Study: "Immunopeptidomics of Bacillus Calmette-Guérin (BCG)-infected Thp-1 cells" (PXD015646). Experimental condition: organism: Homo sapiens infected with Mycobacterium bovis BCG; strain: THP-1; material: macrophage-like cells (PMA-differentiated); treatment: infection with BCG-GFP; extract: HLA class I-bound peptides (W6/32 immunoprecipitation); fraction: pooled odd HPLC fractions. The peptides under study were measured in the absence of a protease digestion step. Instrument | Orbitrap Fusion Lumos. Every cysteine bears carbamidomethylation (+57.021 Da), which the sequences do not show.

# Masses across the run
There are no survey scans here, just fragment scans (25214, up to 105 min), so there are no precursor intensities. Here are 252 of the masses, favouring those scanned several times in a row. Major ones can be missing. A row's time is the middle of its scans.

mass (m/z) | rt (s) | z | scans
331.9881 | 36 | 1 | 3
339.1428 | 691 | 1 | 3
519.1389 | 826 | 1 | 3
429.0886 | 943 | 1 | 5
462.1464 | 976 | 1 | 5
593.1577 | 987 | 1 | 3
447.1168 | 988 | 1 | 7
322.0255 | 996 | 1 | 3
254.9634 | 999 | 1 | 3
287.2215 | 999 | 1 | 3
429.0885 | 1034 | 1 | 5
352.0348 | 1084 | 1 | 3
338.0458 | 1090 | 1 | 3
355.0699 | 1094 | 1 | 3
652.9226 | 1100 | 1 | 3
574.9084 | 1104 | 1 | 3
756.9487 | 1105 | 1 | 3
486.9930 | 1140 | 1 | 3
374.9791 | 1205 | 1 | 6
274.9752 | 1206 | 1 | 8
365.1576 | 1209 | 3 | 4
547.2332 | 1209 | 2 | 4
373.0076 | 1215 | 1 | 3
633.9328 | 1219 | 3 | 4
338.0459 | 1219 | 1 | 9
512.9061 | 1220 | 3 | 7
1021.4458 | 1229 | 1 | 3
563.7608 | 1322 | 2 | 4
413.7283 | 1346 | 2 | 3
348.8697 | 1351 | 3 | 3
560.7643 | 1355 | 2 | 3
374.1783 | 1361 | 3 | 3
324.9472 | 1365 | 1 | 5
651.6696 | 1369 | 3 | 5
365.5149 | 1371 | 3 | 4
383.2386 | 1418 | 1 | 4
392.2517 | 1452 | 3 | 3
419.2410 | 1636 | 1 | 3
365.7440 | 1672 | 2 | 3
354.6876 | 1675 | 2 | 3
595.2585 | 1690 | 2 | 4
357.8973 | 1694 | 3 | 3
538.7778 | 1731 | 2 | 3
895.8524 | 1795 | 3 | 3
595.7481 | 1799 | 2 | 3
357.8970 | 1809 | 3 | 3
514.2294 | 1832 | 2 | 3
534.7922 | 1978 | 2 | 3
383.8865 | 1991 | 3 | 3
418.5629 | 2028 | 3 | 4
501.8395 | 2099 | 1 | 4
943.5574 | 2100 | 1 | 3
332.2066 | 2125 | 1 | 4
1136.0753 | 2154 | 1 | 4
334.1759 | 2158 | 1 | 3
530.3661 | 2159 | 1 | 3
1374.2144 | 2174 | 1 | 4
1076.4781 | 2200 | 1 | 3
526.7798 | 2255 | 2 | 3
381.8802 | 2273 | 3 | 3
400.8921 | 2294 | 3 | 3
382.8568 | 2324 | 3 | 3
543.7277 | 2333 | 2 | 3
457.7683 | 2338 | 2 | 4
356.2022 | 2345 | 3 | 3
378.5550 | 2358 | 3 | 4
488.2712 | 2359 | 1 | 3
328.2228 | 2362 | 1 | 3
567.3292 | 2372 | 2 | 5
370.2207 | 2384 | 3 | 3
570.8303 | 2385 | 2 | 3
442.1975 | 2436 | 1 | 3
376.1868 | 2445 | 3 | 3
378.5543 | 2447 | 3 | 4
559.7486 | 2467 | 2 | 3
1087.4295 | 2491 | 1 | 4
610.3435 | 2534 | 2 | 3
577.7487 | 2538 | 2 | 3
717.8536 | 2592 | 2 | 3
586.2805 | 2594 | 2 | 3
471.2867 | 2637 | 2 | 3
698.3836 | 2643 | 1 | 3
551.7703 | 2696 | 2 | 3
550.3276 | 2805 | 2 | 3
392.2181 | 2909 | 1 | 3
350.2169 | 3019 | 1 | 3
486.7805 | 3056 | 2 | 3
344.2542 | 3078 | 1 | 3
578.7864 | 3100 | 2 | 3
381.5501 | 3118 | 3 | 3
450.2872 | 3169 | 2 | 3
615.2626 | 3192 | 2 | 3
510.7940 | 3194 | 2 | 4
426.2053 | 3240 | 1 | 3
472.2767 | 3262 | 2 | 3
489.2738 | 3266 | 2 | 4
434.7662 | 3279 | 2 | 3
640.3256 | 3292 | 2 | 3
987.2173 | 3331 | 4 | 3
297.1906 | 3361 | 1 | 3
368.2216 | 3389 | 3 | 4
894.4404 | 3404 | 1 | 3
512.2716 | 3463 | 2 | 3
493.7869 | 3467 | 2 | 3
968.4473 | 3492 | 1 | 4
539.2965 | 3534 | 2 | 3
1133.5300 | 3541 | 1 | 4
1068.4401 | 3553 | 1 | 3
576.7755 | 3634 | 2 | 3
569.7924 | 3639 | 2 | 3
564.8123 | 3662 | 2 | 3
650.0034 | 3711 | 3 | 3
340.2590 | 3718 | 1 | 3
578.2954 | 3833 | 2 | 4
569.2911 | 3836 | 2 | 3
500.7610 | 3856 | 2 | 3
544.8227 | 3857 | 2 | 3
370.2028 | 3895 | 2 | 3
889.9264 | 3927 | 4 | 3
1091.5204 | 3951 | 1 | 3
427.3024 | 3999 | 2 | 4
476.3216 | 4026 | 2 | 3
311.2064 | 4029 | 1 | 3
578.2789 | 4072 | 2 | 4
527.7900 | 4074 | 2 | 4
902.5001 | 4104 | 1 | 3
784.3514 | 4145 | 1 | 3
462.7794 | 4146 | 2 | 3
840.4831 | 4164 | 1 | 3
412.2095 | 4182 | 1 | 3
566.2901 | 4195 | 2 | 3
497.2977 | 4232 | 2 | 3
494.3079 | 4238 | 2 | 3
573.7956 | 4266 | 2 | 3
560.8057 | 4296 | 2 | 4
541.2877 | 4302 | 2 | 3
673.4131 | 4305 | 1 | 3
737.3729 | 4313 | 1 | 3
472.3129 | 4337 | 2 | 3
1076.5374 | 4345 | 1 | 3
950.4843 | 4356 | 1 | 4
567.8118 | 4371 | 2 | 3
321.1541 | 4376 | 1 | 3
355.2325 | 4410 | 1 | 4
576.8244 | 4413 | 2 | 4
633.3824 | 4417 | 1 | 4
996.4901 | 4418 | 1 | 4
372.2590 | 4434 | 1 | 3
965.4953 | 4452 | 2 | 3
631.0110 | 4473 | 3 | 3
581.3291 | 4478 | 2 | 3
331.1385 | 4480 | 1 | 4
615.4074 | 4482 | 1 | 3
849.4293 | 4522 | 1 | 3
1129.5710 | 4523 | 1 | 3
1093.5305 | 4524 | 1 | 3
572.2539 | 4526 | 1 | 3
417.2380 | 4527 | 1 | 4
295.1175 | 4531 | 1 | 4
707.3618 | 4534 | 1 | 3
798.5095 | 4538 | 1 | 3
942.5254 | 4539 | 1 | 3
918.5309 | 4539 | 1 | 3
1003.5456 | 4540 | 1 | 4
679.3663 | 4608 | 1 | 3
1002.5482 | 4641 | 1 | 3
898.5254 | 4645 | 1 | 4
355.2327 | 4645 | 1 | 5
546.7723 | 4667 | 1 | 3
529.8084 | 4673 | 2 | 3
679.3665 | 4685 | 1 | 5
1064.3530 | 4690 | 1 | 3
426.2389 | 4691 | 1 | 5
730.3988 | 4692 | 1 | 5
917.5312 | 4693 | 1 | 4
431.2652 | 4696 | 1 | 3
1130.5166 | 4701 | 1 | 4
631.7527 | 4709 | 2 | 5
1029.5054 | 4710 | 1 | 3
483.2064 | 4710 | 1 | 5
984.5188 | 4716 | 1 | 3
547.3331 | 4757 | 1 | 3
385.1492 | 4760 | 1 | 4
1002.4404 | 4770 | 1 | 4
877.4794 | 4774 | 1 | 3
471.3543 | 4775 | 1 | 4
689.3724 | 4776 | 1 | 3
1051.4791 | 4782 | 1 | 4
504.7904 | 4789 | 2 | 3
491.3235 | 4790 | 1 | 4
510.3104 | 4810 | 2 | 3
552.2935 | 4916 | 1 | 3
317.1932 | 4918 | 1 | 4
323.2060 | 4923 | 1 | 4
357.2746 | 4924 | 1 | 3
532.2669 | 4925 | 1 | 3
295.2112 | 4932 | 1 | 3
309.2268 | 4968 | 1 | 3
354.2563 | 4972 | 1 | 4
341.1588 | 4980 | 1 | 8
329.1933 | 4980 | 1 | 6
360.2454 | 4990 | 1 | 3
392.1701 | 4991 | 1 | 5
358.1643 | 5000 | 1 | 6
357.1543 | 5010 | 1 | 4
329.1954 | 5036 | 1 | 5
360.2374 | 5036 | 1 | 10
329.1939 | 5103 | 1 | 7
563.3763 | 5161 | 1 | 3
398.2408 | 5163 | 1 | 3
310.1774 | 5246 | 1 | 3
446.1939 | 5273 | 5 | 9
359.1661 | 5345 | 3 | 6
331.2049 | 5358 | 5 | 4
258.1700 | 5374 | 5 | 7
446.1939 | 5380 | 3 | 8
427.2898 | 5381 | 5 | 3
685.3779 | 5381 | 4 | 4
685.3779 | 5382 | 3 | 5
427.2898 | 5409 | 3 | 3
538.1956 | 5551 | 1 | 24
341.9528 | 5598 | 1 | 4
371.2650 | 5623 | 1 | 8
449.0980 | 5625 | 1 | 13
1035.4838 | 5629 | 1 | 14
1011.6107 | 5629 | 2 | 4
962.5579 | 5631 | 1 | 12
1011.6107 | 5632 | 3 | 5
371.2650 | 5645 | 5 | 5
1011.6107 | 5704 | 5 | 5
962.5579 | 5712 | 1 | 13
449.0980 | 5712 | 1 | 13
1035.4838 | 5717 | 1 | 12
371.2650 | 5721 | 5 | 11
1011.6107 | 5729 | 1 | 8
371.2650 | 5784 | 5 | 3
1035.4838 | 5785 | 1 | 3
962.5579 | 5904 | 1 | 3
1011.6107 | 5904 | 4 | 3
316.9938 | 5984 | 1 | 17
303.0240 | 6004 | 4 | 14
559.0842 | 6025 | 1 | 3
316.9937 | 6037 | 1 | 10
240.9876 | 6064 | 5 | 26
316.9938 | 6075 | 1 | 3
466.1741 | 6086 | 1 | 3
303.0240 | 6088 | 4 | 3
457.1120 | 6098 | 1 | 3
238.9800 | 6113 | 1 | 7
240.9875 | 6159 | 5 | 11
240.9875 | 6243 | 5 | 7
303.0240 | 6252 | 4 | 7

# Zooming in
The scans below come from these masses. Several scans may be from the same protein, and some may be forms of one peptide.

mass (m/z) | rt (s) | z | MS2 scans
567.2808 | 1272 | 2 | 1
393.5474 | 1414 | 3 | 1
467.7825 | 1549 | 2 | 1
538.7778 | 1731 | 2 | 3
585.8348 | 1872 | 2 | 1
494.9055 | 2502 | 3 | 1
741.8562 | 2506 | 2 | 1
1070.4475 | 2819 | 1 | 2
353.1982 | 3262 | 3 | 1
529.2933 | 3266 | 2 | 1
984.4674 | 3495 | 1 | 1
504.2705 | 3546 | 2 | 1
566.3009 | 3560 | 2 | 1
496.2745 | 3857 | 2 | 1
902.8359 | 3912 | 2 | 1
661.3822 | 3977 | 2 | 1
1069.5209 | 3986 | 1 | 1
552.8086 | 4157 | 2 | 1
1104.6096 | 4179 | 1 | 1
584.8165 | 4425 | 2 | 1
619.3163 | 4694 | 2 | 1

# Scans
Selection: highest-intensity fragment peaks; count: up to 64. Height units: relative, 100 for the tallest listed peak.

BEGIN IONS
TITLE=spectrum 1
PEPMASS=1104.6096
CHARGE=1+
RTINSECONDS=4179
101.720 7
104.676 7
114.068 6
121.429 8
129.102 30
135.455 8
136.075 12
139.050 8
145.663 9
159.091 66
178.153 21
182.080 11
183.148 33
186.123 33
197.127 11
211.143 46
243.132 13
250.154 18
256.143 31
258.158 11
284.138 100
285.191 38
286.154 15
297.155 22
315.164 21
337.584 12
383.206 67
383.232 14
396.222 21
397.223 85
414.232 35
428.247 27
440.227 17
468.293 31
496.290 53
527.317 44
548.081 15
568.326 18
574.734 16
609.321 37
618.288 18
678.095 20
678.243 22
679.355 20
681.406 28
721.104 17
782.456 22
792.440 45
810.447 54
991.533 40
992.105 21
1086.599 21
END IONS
Match: LPWVGKELY
Confidence in the match: 99%
Protein: Nuclear cap-binding protein subunit 1 (NCBP1, Q09161, Homo sapiens)
Identified fragments: 182.080 y1, 609.321 y5, 211.143 b2, 397.223 b3, 496.290 b4, 681.406 b6, 810.447 b7, 792.440 b7-H2O, 183.148 a2, 468.293 a4, 782.456 a7, 1086.599 precursor-H2O, 285.191 int VGK, 297.155 int GKE-H2O, 315.164 int GKE, 383.206 int PWV, 414.232 int VGKE, 428.247 int GKEL, 440.227 int PWVG, 568.326 int PWVGK, 136.075 immonium Y, 159.091 immonium W

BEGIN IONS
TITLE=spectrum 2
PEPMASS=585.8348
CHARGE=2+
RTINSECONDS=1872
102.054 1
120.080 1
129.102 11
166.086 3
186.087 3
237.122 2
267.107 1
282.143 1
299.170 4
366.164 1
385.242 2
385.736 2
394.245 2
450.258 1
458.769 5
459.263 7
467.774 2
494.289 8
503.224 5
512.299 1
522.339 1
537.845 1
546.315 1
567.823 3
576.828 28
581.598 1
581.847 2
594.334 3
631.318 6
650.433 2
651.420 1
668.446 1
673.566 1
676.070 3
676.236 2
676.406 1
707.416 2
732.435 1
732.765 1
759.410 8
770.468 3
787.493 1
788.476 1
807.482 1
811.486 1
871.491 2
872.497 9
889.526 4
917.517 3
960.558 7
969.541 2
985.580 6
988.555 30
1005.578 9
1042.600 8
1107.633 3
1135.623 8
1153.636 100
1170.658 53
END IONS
Match: QGLLKKHEAF
Confidence in the match: 99%
Protein: Spectrin alpha chain, non-erythrocytic 1 (SPTAN1, Q13813, Homo sapiens)
Identified fragments: 166.086 y1, 237.122 y2, 366.164 y3, 503.224 y4, 631.318 y5, 759.410 y6, 872.497 y7, 985.580 y8, 1042.600 y9, 186.087 b2, 299.170 b3, 668.446 b6, 467.774 b8++, 1005.578 b9, 282.143 b3-NH3, 394.245 b4-H2O, 522.339 b5-H2O, 650.433 b6-H2O, 651.420 b6-NH3, 787.493 b7-H2O, 788.476 b7-NH3, 917.517 b8-NH3, 458.769 b8-H2O++, 459.263 b8-NH3++, 988.555 b9-NH3, 494.289 b9-H2O++, 576.828 precursor-H2O++, 1170.658 precursor, 267.107 int HE, 102.054 immonium E, 120.080 immonium F

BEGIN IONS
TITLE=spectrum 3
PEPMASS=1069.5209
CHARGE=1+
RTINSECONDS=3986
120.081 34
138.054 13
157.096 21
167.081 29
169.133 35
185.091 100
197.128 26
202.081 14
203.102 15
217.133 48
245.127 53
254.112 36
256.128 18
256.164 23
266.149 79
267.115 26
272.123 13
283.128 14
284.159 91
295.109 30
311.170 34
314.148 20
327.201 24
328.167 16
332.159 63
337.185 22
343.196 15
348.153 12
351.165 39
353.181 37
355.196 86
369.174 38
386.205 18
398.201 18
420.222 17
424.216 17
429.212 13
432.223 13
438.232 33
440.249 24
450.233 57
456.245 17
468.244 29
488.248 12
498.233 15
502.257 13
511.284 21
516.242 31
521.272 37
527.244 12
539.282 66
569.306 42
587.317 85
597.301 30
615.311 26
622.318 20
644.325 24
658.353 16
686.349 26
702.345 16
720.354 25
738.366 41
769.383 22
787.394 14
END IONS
Match: FPSPSVATTY
Confidence in the match: 99%
Protein: Early growth response protein 1 (EGR1, P18146, Homo sapiens)
Identified fragments: 283.128 y2, 738.366 y7, 245.127 b2, 332.159 b3, 429.212 b4, 516.242 b5, 615.311 b6, 686.349 b7, 787.394 b8, 720.354 y7-H2O, 498.233 b5-H2O, 597.301 b6-H2O, 769.383 b8-H2O, 217.133 a2, 488.248 a5, 587.317 a6, 658.353 a7, 254.112 int SPS-H2O, 266.149 int PSV-H2O, 272.123 int SPS, 284.159 int PSV, 355.196 int PSVA, 369.174 int PSPS, 456.245 int PSVAT, 468.244 int PSPSV, 539.282 int PSPSVA, 120.081 immonium F

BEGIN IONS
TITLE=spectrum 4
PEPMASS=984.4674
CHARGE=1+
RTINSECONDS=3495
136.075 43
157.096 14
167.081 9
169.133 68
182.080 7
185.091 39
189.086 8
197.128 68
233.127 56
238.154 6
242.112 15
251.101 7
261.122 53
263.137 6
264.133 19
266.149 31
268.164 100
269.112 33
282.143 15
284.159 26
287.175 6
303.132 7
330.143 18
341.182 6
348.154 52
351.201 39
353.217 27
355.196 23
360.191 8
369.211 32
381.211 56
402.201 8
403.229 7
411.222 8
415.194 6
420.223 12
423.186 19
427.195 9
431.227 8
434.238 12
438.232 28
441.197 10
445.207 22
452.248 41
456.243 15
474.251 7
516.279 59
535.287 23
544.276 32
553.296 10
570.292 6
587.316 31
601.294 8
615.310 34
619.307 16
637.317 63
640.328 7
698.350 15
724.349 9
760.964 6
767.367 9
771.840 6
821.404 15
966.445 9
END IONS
Match: YPSPVATSY
Confidence in the match: 99%
Protein: Early growth response protein 1 (EGR1, P18146, Homo sapiens)
Identified fragments: 182.080 y1, 269.112 y2, 441.197 y4, 637.317 y6, 724.349 y7, 821.404 y8, 261.122 b2, 348.154 b3, 445.207 b4, 544.276 b5, 615.310 b6, 251.101 y2-H2O, 423.186 y4-H2O, 619.307 y6-H2O, 427.195 b4-H2O, 698.350 b7-H2O, 233.127 a2, 516.279 a5, 587.316 a6, 966.445 precursor-H2O, 264.133 int PSP-H2O, 266.149 int SPV-H2O, 268.164 int PVA, 282.143 int PSP, 284.159 int SPV, 355.196 int SPVA, 369.211 int PVAT, 381.211 int PSPV, 452.248 int PSPVA, 456.243 int PVATS, 553.296 int PSPVAT, 136.075 immonium Y

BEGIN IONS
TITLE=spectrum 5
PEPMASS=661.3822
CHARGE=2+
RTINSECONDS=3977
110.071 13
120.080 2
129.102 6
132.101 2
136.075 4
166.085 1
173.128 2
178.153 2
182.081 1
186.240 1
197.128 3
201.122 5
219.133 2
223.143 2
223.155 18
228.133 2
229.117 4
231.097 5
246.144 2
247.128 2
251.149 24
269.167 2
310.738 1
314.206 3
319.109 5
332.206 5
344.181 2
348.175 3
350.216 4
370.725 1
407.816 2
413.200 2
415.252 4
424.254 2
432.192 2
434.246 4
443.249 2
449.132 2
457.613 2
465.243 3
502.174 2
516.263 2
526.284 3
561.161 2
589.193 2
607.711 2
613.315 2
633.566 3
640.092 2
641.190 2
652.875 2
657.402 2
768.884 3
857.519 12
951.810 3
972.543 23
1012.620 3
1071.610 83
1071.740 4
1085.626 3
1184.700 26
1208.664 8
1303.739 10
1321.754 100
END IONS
Match: HLVDSLQQLRL
Confidence in the match: 98%
Protein: Nuclear pore complex protein Nup214 (NUP214, P35658, Homo sapiens)
Identified fragments: 132.101 y1, 657.402 y5, 857.519 y7, 972.543 y8, 1071.610 y9, 1184.700 y10, 251.149 b2, 350.216 b3, 465.243 b4, 332.206 b3-H2O, 223.155 a2, 1321.754 precursor, 173.128 int SL-CO, 201.122 int SL, 110.071 immonium H

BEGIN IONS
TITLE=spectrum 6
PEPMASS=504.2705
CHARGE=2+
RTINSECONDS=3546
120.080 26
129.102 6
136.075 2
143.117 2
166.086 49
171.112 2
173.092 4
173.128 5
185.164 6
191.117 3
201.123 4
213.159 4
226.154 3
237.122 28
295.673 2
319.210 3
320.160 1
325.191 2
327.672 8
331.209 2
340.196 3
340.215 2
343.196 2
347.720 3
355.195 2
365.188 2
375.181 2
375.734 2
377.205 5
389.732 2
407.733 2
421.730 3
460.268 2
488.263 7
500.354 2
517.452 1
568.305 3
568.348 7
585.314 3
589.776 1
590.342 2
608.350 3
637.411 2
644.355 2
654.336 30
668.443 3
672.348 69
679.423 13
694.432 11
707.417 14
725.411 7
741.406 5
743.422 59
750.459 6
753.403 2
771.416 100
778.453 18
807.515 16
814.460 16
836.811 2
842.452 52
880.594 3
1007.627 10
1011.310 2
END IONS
Match: M(ox)ARLPSVAF
Confidence in the match: 99%
Protein: Neurogenic locus notch homolog protein 2 (NOTCH2, Q04721, Homo sapiens)
Identified fragments: 166.086 y1, 237.122 y2, 375.181 b3, 488.263 b4, 585.314 b5, 672.348 b6, 771.416 b7, 842.452 b8, 421.730 b8++, 608.350 b6-CH4SO, 654.336 b6-H2O, 327.672 b6-H2O++, 707.417 b7-CH4SO, 753.403 b7-H2O, 377.205 b7-H2O++, 778.453 b8-CH4SO, 460.268 a4, 644.355 a6, 743.422 a7, 814.460 a8, 143.117 int VA-CO, 171.112 int VA, 355.195 int PSVA, 120.080 immonium F

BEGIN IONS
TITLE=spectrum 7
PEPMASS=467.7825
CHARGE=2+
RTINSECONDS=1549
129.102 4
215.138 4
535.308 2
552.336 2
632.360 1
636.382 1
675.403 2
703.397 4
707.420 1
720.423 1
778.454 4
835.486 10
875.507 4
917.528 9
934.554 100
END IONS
Match: RAAPRPAPV
Confidence in the match: 90%
Protein: Coiled-coil-helix-coiled-coil-helix domain-containing protein 2 (CHCHD2, Q9Y6H1, Homo sapiens) (or a close relative)
Identified fragments: 215.138 y2, 636.382 y6, 707.420 y7, 778.454 y8, 552.336 b5, 720.423 b7, 535.308 b5-NH3, 632.360 b6-NH3, 703.397 b7-NH3, 934.554 precursor

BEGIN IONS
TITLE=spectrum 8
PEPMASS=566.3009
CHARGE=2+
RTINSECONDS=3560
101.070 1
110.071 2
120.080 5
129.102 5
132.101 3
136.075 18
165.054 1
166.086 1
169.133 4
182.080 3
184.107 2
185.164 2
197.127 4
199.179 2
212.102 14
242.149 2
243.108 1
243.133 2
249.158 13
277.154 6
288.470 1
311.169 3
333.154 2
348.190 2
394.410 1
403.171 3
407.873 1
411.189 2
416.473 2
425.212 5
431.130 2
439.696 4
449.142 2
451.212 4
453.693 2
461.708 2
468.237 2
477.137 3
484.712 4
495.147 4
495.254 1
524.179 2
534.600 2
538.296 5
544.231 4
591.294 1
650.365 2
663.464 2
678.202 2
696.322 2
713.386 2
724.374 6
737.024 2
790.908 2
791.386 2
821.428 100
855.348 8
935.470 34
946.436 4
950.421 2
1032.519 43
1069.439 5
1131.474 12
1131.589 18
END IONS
Match: VPNPWIRSY
Confidence in the match: 99%
Protein: Pseudokinase FAM20A (FAM20A, Q96MK3, Homo sapiens)
Identified fragments: 182.080 y1, 425.212 y3, 538.296 y4, 724.374 y5, 821.428 y6, 935.470 y7, 468.237 y7++, 1032.519 y8, 197.127 b2, 311.169 b3, 169.133 a2, 1131.589 precursor, 184.107 int PN-CO, 212.102 int PN, 136.075 immonium Y

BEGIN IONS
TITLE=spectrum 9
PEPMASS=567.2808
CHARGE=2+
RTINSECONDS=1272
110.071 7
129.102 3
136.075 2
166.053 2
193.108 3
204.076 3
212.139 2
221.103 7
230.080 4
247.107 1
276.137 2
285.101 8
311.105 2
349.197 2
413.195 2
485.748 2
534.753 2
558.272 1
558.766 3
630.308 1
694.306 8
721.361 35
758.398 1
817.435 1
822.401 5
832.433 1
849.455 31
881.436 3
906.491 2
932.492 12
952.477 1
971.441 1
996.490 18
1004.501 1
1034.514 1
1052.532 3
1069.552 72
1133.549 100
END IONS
Match: HM(ox)KPQSRAY
Confidence in the match: 99%
Protein: POC1 centriolar protein homolog A (POC1A, Q8NBT0, Homo sapiens)
Identified fragments: 721.361 y6, 849.455 y7, 996.490 y8, 285.101 b2, 413.195 b3, 881.436 b7, 952.477 b8, 832.433 y7-NH3, 932.492 y8-CH4SO, 221.103 b2-CH4SO, 349.197 b3-CH4SO, 817.435 b7-CH4SO, 558.272 precursor-H2O++, 558.766 precursor-NH3++, 1133.549 precursor, 110.071 immonium H, 136.075 immonium Y

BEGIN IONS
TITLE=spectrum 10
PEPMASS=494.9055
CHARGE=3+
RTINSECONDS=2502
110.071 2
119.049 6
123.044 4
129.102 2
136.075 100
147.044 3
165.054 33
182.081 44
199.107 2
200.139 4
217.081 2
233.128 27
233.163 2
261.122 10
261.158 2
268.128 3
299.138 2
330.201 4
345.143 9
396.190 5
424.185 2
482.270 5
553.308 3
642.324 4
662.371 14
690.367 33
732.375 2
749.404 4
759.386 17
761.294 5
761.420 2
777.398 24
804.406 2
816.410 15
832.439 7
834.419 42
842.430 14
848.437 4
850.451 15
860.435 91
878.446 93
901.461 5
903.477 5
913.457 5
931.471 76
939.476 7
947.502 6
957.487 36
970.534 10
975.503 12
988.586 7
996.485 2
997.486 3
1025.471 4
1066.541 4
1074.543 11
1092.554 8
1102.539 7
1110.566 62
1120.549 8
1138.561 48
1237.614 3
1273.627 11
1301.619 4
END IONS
Match: LPRDAHSTPYYY
Confidence in the match: 99%
Protein: Gamma-tubulin complex component 3 (TUBGCP3, Q96CW5, Homo sapiens)
Identified fragments: 182.081 y1, 345.143 y2, 482.270 b4, 553.308 b5, 690.367 b6, 777.398 b7, 878.446 b8, 975.503 b9, 1138.561 b10, 1301.619 b11, 233.128 b4-NH3++, 759.386 b7-H2O, 860.435 b8-H2O, 957.487 b9-H2O, 1120.549 b10-H2O, 662.371 a6, 749.404 a7, 850.451 a8, 947.502 a9, 1110.566 a10, 1273.627 a11, 199.107 int TP, 261.122 int PY, 424.185 int PYY, 110.071 immonium H, 136.075 immonium Y

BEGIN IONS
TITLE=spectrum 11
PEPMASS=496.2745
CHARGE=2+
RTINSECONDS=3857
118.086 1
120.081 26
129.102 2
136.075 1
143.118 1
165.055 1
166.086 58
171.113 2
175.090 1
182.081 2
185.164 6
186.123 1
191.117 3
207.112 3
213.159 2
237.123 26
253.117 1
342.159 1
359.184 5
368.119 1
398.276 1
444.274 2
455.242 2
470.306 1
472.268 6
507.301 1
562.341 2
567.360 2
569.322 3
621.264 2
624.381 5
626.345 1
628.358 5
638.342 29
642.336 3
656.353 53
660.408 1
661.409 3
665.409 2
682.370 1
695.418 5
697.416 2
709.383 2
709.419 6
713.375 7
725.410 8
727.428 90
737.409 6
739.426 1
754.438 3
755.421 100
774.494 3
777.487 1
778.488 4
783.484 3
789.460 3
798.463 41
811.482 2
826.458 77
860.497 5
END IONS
Relative to scan 6, the neutral mass is about 15.99 Da lighter. Recurring here: that scan's y1 and y2. Moved by the same mass: that scan's b3 to 359.184, b4 to 472.268, b5 to 569.322, b6 to 656.353, b7 to 755.421.
Match: MARLPSVAF
Confidence in the match: 99%
Protein: Neurogenic locus notch homolog protein 2 (NOTCH2, Q04721, Homo sapiens)
Identified fragments: 166.086 y1, 237.123 y2, 789.460 y7, 860.497 y8, 359.184 b3, 472.268 b4, 569.322 b5, 656.353 b6, 755.421 b7, 826.458 b8, 342.159 b3-NH3, 455.242 b4-NH3, 638.342 b6-H2O, 737.409 b7-H2O, 175.090 a2, 444.274 a4, 628.358 a6, 727.428 a7, 798.463 a8, 143.118 int VA-CO, 171.113 int VA, 120.081 immonium F

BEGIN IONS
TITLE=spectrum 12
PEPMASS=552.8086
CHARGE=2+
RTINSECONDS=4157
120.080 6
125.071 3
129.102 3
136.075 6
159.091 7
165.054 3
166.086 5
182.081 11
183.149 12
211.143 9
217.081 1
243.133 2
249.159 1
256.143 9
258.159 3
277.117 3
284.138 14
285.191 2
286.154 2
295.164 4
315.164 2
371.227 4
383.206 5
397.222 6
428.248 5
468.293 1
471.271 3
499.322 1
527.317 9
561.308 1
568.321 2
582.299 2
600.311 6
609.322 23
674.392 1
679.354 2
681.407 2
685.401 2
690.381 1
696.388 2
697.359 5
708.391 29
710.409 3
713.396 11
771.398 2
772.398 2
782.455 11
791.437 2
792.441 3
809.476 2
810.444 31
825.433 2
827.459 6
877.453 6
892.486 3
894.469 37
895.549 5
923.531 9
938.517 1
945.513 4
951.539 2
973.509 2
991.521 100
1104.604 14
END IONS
The same neutral mass as scan 1, at another charge and at about the same time. Recurring here: scan 1's b2, b3, b6, b7, y1 and y5.
Match: LPWVGKELY
Confidence in the match: 99%
Protein: Nuclear cap-binding protein subunit 1 (NCBP1, Q09161, Homo sapiens)
Identified fragments: 182.081 y1, 295.164 y2, 609.322 y5, 708.391 y6, 894.469 y7, 991.521 y8, 211.143 b2, 397.222 b3, 681.407 b6, 810.444 b7, 923.531 b8, 690.381 y6-H2O, 973.509 y8-H2O, 792.441 b7-H2O, 183.149 a2, 782.455 a7, 1104.604 precursor, 243.133 int EL, 256.143 int PW-CO, 258.159 int WV-CO, 284.138 int PW, 285.191 int VGK, 286.154 int WV, 315.164 int GKE, 371.227 int KEL, 383.206 int PWV, 428.248 int GKEL, 471.271 int WVGK, 568.321 int PWVGK, 136.075 immonium Y, 159.091 immonium W

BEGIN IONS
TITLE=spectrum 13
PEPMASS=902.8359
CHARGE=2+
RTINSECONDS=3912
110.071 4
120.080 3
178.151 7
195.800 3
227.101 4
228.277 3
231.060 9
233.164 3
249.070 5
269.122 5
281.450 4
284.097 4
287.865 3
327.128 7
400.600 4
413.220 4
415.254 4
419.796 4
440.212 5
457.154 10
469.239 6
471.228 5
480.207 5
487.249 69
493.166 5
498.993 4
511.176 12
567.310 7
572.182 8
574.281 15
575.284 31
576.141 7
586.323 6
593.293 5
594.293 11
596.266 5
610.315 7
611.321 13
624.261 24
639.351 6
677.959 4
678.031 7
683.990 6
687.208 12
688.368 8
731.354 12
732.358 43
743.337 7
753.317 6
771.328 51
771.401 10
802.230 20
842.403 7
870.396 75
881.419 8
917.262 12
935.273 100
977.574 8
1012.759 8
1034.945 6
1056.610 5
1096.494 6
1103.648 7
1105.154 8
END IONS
Match: EEHDIFVPEDDDDDD
Confidence in the match: 90%
Protein: Essential MCU regulator, mitochondrial (SMDT1, Q9H4I9, Homo sapiens)
Identified fragments: 249.070 y2, 935.273 y8, 511.176 b4, 624.261 b5, 771.328 b6, 870.396 b7, 1096.494 b9, 231.060 y2-H2O, 576.141 y5-H2O, 917.262 y8-H2O, 493.166 b4-H2O, 753.317 b6-H2O, 596.266 a5, 743.337 a6, 842.403 a7, 227.101 int PE, 457.154 int PEDD, 572.182 int PEDDD, 687.208 int PEDDDD, 110.071 immonium H, 120.080 immonium F

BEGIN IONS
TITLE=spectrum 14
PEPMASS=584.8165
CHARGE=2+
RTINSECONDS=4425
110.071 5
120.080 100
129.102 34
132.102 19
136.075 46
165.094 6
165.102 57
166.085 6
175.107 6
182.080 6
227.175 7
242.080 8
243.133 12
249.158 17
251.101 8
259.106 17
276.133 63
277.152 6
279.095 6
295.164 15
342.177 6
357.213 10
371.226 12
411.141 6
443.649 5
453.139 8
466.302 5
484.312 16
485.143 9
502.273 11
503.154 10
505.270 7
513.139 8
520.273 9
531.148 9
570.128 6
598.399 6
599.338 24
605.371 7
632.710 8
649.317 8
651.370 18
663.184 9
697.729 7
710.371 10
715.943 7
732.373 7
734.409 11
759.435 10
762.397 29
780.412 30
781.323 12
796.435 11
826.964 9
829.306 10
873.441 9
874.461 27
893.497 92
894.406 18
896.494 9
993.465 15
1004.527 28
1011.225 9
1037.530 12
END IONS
Match: FQLEKIDYL
Confidence in the match: 99%
Protein: Kinesin-like protein KIF17 (KIF17, Q9P2E2, Homo sapiens)
Identified fragments: 132.102 y1, 295.164 y2, 651.370 y5, 780.412 y6, 893.497 y7, 276.133 b2, 759.435 b6, 874.461 b7, 1037.530 b8, 277.152 y2-H2O, 505.270 y4-H2O, 762.397 y6-H2O, 1004.527 y8-NH3, 502.273 y8-H2O++, 259.106 b2-NH3, 243.133 int LE, 251.101 int DY-CO, 279.095 int DY, 357.213 int KID, 371.226 int LEK, 484.312 int LEKI, 520.273 int KIDY, 120.080 immonium F, 136.075 immonium Y

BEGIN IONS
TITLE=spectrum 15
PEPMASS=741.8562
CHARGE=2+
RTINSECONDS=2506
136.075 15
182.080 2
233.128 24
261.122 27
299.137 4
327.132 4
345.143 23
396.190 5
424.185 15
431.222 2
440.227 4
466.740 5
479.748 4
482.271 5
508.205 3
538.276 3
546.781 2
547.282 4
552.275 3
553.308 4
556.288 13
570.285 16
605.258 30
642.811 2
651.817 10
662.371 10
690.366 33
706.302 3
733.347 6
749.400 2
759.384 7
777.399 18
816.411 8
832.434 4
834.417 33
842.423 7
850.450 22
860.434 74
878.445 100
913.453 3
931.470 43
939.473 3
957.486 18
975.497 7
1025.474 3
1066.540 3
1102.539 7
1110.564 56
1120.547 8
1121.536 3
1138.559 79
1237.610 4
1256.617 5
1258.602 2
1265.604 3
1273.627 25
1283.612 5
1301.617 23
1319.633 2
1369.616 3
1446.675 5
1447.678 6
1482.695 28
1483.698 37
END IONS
The same neutral mass as scan 10, in a different charge state and at about the same time. Recurring here: that scan's b6, b7, b8, b9, b10, b11, y1 and y2.
Match: LPRDAHSTPYYY
Confidence in the match: 99%
Protein: Gamma-tubulin complex component 3 (TUBGCP3, Q96CW5, Homo sapiens)
Identified fragments: 182.080 y1, 345.143 y2, 508.205 y3, 605.258 y4, 706.302 y5, 1369.616 y11, 482.271 b4, 553.308 b5, 690.366 b6, 777.399 b7, 878.445 b8, 975.497 b9, 1138.559 b10, 1301.617 b11, 327.132 y2-H2O, 759.384 b7-H2O, 860.434 b8-H2O, 957.486 b9-H2O, 1120.547 b10-H2O, 1121.536 b10-NH3, 1283.612 b11-H2O, 662.371 a6, 749.400 a7, 850.450 a8, 1110.564 a10, 1273.627 a11, 1482.695 precursor, 233.128 int PY-CO, 261.122 int PY, 424.185 int PYY, 440.227 int PRDA, 136.075 immonium Y, 1483.698 precursor M+1

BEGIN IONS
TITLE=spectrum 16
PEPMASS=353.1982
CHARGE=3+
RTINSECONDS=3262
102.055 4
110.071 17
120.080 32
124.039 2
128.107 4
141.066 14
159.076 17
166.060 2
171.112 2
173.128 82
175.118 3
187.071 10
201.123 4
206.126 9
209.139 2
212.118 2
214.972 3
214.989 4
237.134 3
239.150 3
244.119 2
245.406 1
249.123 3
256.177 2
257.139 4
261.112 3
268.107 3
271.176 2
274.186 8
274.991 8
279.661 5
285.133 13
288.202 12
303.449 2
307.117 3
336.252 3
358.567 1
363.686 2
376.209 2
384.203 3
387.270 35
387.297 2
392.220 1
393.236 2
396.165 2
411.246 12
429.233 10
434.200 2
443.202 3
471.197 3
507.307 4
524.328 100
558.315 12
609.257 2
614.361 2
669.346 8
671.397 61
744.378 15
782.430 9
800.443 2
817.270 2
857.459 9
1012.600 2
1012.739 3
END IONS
Match: SLGEFHVRL
Confidence in the match: 99%
Protein: Midasin (MDN1, Q9NU22, Homo sapiens)
Identified fragments: 288.202 y2, 387.270 y3, 524.328 y4, 671.397 y5, 800.443 y6, 857.459 y7, 429.233 y7++, 201.123 b2, 271.176 y2-NH3, 507.307 y4-NH3, 782.430 y6-H2O, 173.128 a2, 159.076 int GE-CO, 171.112 int LG, 187.071 int GE, 209.139 int HV-CO, 237.134 int HV, 256.177 int VR, 257.139 int FH-CO, 285.133 int FH, 384.203 int FHV, 393.236 int HVR, 471.197 int GEFH, 102.055 immonium E, 110.071 immonium H, 120.080 immonium F

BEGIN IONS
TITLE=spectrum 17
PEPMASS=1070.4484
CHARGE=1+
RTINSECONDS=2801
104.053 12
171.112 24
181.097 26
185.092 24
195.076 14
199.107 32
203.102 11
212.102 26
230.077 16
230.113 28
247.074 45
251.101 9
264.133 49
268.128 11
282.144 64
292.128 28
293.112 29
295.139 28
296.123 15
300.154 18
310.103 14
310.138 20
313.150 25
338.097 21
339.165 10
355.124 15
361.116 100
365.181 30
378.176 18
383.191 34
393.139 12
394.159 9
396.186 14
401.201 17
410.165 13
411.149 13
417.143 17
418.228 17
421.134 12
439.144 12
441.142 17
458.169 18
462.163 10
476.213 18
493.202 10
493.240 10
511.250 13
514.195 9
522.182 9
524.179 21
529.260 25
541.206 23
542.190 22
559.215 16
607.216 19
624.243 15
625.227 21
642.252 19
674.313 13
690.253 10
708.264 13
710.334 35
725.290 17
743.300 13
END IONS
Match: MDNPTTTQY
Confidence in the match: 99%
Protein: Dynein light chain roadblock-type 1 (DYNLRB1, Q9NP97, Homo sapiens)
Identified fragments: 310.138 y2, 710.334 y6, 247.074 b2, 361.116 b3, 458.169 b4, 559.215 b5, 292.128 y2-H2O, 441.142 b4-NH3, 541.206 b5-H2O, 542.190 b5-NH3, 642.252 b6-H2O, 743.300 b7-H2O, 282.144 int PTT-H2O, 295.139 int NPT-H2O, 300.154 int PTT, 313.150 int NPT, 401.201 int PTTT, 529.260 int PTTTQ, 104.053 immonium M

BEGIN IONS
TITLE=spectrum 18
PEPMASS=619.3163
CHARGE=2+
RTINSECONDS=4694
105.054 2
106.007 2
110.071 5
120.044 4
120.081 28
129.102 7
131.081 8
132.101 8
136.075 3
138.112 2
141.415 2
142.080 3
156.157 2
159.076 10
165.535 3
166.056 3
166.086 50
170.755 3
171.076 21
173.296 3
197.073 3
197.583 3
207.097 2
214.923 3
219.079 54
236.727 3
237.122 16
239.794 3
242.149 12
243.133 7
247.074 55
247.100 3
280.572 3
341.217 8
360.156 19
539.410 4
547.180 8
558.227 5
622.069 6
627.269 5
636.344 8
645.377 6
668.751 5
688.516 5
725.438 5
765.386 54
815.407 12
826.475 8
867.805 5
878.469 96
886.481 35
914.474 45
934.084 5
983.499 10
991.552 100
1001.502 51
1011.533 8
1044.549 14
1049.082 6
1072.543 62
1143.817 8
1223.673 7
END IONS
Match: DMLLERGVSAF
Confidence in the match: 99%
Protein: Transcription elongation regulator 1 (TCERG1, O14776, Homo sapiens) (or a close relative)
Identified fragments: 166.086 y1, 237.122 y2, 636.344 y6, 765.386 y7, 878.469 y8, 991.552 y9, 247.074 b2, 360.156 b3, 815.407 b7, 914.474 b8, 1001.502 b9, 1072.543 b10, 983.499 b9-H2O, 219.079 a2, 886.481 a8, 1044.549 a10, 131.081 int SA-CO, 159.076 int SA, 243.133 int LE, 120.081 immonium F

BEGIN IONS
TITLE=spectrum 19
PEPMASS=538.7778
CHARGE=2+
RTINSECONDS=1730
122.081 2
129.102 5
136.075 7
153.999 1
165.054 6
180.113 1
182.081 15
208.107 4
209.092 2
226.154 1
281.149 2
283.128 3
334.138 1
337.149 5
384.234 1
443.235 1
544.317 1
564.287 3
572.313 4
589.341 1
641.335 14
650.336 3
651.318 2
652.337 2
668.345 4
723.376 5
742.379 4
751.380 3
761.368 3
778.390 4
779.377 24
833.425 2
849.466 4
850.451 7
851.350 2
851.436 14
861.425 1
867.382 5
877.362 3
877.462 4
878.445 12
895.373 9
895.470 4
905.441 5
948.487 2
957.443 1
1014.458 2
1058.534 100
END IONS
Match: QPQARSQVY
Confidence in the match: 99%
Protein: Retinoblastoma-like protein 2 (RBL2, Q08999, Homo sapiens)
Identified fragments: 182.081 y1, 281.149 y2, 652.337 y5, 723.376 y6, 851.436 y7, 948.487 y8, 668.345 b6, 895.470 b8, 833.425 y7-H2O, 208.107 b2-H2O, 209.092 b2-NH3, 337.149 b3-NH3, 564.287 b5-NH3, 650.336 b6-H2O, 651.318 b6-NH3, 778.390 b7-H2O, 779.377 b7-NH3, 877.462 b8-H2O, 878.445 b8-NH3, 443.235 int QARS, 136.075 immonium Y

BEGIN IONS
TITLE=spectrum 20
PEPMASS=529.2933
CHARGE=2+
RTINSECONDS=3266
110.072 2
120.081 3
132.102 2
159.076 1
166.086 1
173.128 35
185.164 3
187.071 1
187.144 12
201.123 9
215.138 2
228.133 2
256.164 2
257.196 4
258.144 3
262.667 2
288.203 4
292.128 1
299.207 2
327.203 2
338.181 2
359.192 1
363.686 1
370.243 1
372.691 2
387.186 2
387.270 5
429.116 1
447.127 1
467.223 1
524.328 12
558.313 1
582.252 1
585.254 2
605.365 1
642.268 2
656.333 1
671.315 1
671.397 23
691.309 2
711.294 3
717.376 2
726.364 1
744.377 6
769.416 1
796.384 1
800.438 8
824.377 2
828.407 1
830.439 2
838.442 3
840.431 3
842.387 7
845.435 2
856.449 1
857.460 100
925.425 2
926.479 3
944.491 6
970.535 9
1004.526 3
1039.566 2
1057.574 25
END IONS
Same neutral mass as scan 16, at another charge and at about the same time. Shared peaks include scan 16's b2, y2, y3, y4, y5, y6 and y7.
Match: SLGEFHVRL
Confidence in the match: 99%
Protein: Midasin (MDN1, Q9NU22, Homo sapiens)
Identified fragments: 132.102 y1, 288.203 y2, 387.270 y3, 524.328 y4, 262.667 y4++, 671.397 y5, 800.438 y6, 857.460 y7, 970.535 y8, 201.123 b2, 258.144 b3, 387.186 b4, 671.315 b6, 926.479 b8, 370.243 y3-NH3, 840.431 y7-NH3, 173.128 a2, 359.192 a4, 1057.574 precursor, 159.076 int GE-CO, 187.071 int GE, 110.072 immonium H, 120.081 immonium F
Another precursor seems to contribute: TLSLHEDEL (2+, m/z 528.76): 215.138 b2, 642.268 y5, 796.384 b7, 842.387 y7, 925.425 b8

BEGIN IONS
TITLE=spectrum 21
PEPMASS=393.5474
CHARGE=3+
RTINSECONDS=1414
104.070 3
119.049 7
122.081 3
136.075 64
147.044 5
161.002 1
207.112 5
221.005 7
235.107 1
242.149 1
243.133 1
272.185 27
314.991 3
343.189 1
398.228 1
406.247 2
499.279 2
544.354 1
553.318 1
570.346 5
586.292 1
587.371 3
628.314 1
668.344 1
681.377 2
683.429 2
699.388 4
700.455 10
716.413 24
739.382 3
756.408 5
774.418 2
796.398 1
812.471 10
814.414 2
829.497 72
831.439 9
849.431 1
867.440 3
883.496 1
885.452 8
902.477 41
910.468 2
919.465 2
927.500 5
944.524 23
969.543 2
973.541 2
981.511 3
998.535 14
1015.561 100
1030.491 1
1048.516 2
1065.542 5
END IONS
Match: YADERRKQL
Confidence in the match: 99%
Protein: Kinesin-like protein KIF17 (KIF17, Q9P2E2, Homo sapiens)
Identified fragments: 544.354 y4, 700.455 y5, 829.497 y6, 944.524 y7, 1015.561 y8, 235.107 b2, 919.465 b7, 242.149 y2-H2O, 243.133 y2-NH3, 683.429 y5-NH3, 812.471 y6-NH3, 406.247 y6-H2O++, 927.500 y7-NH3, 998.535 y8-NH3, 499.279 y8-H2O++, 207.112 a2, 570.346 int ERRK, 136.075 immonium Y

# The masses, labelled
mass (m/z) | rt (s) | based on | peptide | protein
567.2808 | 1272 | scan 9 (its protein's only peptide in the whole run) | HM(ox)KPQSRAY | POC1A (rests on one peptide)
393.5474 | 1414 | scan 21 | YADERRKQL | KIF17
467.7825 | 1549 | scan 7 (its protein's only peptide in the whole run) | RAAPRPAPV | CHCHD2 (or a close relative) (rests on one peptide)
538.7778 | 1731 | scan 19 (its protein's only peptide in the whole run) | QPQARSQVY | RBL2 (rests on one peptide)
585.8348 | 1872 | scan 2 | QGLLKKHEAF | SPTAN1
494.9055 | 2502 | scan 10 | LPRDAHSTPYYY | TUBGCP3
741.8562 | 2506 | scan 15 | LPRDAHSTPYYY | TUBGCP3
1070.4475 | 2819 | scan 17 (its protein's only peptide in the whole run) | MDNPTTTQY | DYNLRB1 (rests on one peptide)
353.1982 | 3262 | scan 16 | SLGEFHVRL | MDN1
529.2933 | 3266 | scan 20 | SLGEFHVRL | MDN1
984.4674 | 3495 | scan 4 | YPSPVATSY | EGR1
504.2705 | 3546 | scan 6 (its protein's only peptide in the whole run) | M(ox)ARLPSVAF | NOTCH2 (rests on one peptide)
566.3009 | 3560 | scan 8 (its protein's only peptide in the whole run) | VPNPWIRSY | FAM20A (rests on one peptide)
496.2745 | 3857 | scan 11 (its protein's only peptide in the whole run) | MARLPSVAF | NOTCH2 (rests on one peptide)
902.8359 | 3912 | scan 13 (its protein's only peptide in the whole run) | EEHDIFVPEDDDDDD | SMDT1 (rests on one peptide)
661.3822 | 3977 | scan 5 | HLVDSLQQLRL | NUP214
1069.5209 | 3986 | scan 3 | FPSPSVATTY | EGR1
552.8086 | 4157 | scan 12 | LPWVGKELY | NCBP1
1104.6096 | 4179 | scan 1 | LPWVGKELY | NCBP1
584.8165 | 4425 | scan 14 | FQLEKIDYL | KIF17
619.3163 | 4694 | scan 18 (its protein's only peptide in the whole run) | DMLLERGVSAF | TCERG1 (or a close relative) (rests on one peptide)

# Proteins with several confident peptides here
- Scans 3 and 4: 2 peptides of Early growth response protein 1 (EGR1, P18146, Homo sapiens). These scans cover residues 442-450 and 490-499 of its 543 residues.
- Scans 14 and 21: 2 peptides of Kinesin-like protein KIF17 (KIF17, Q9P2E2, Homo sapiens). These scans cover residues 773-781 and 836-844 of its 1029 residues.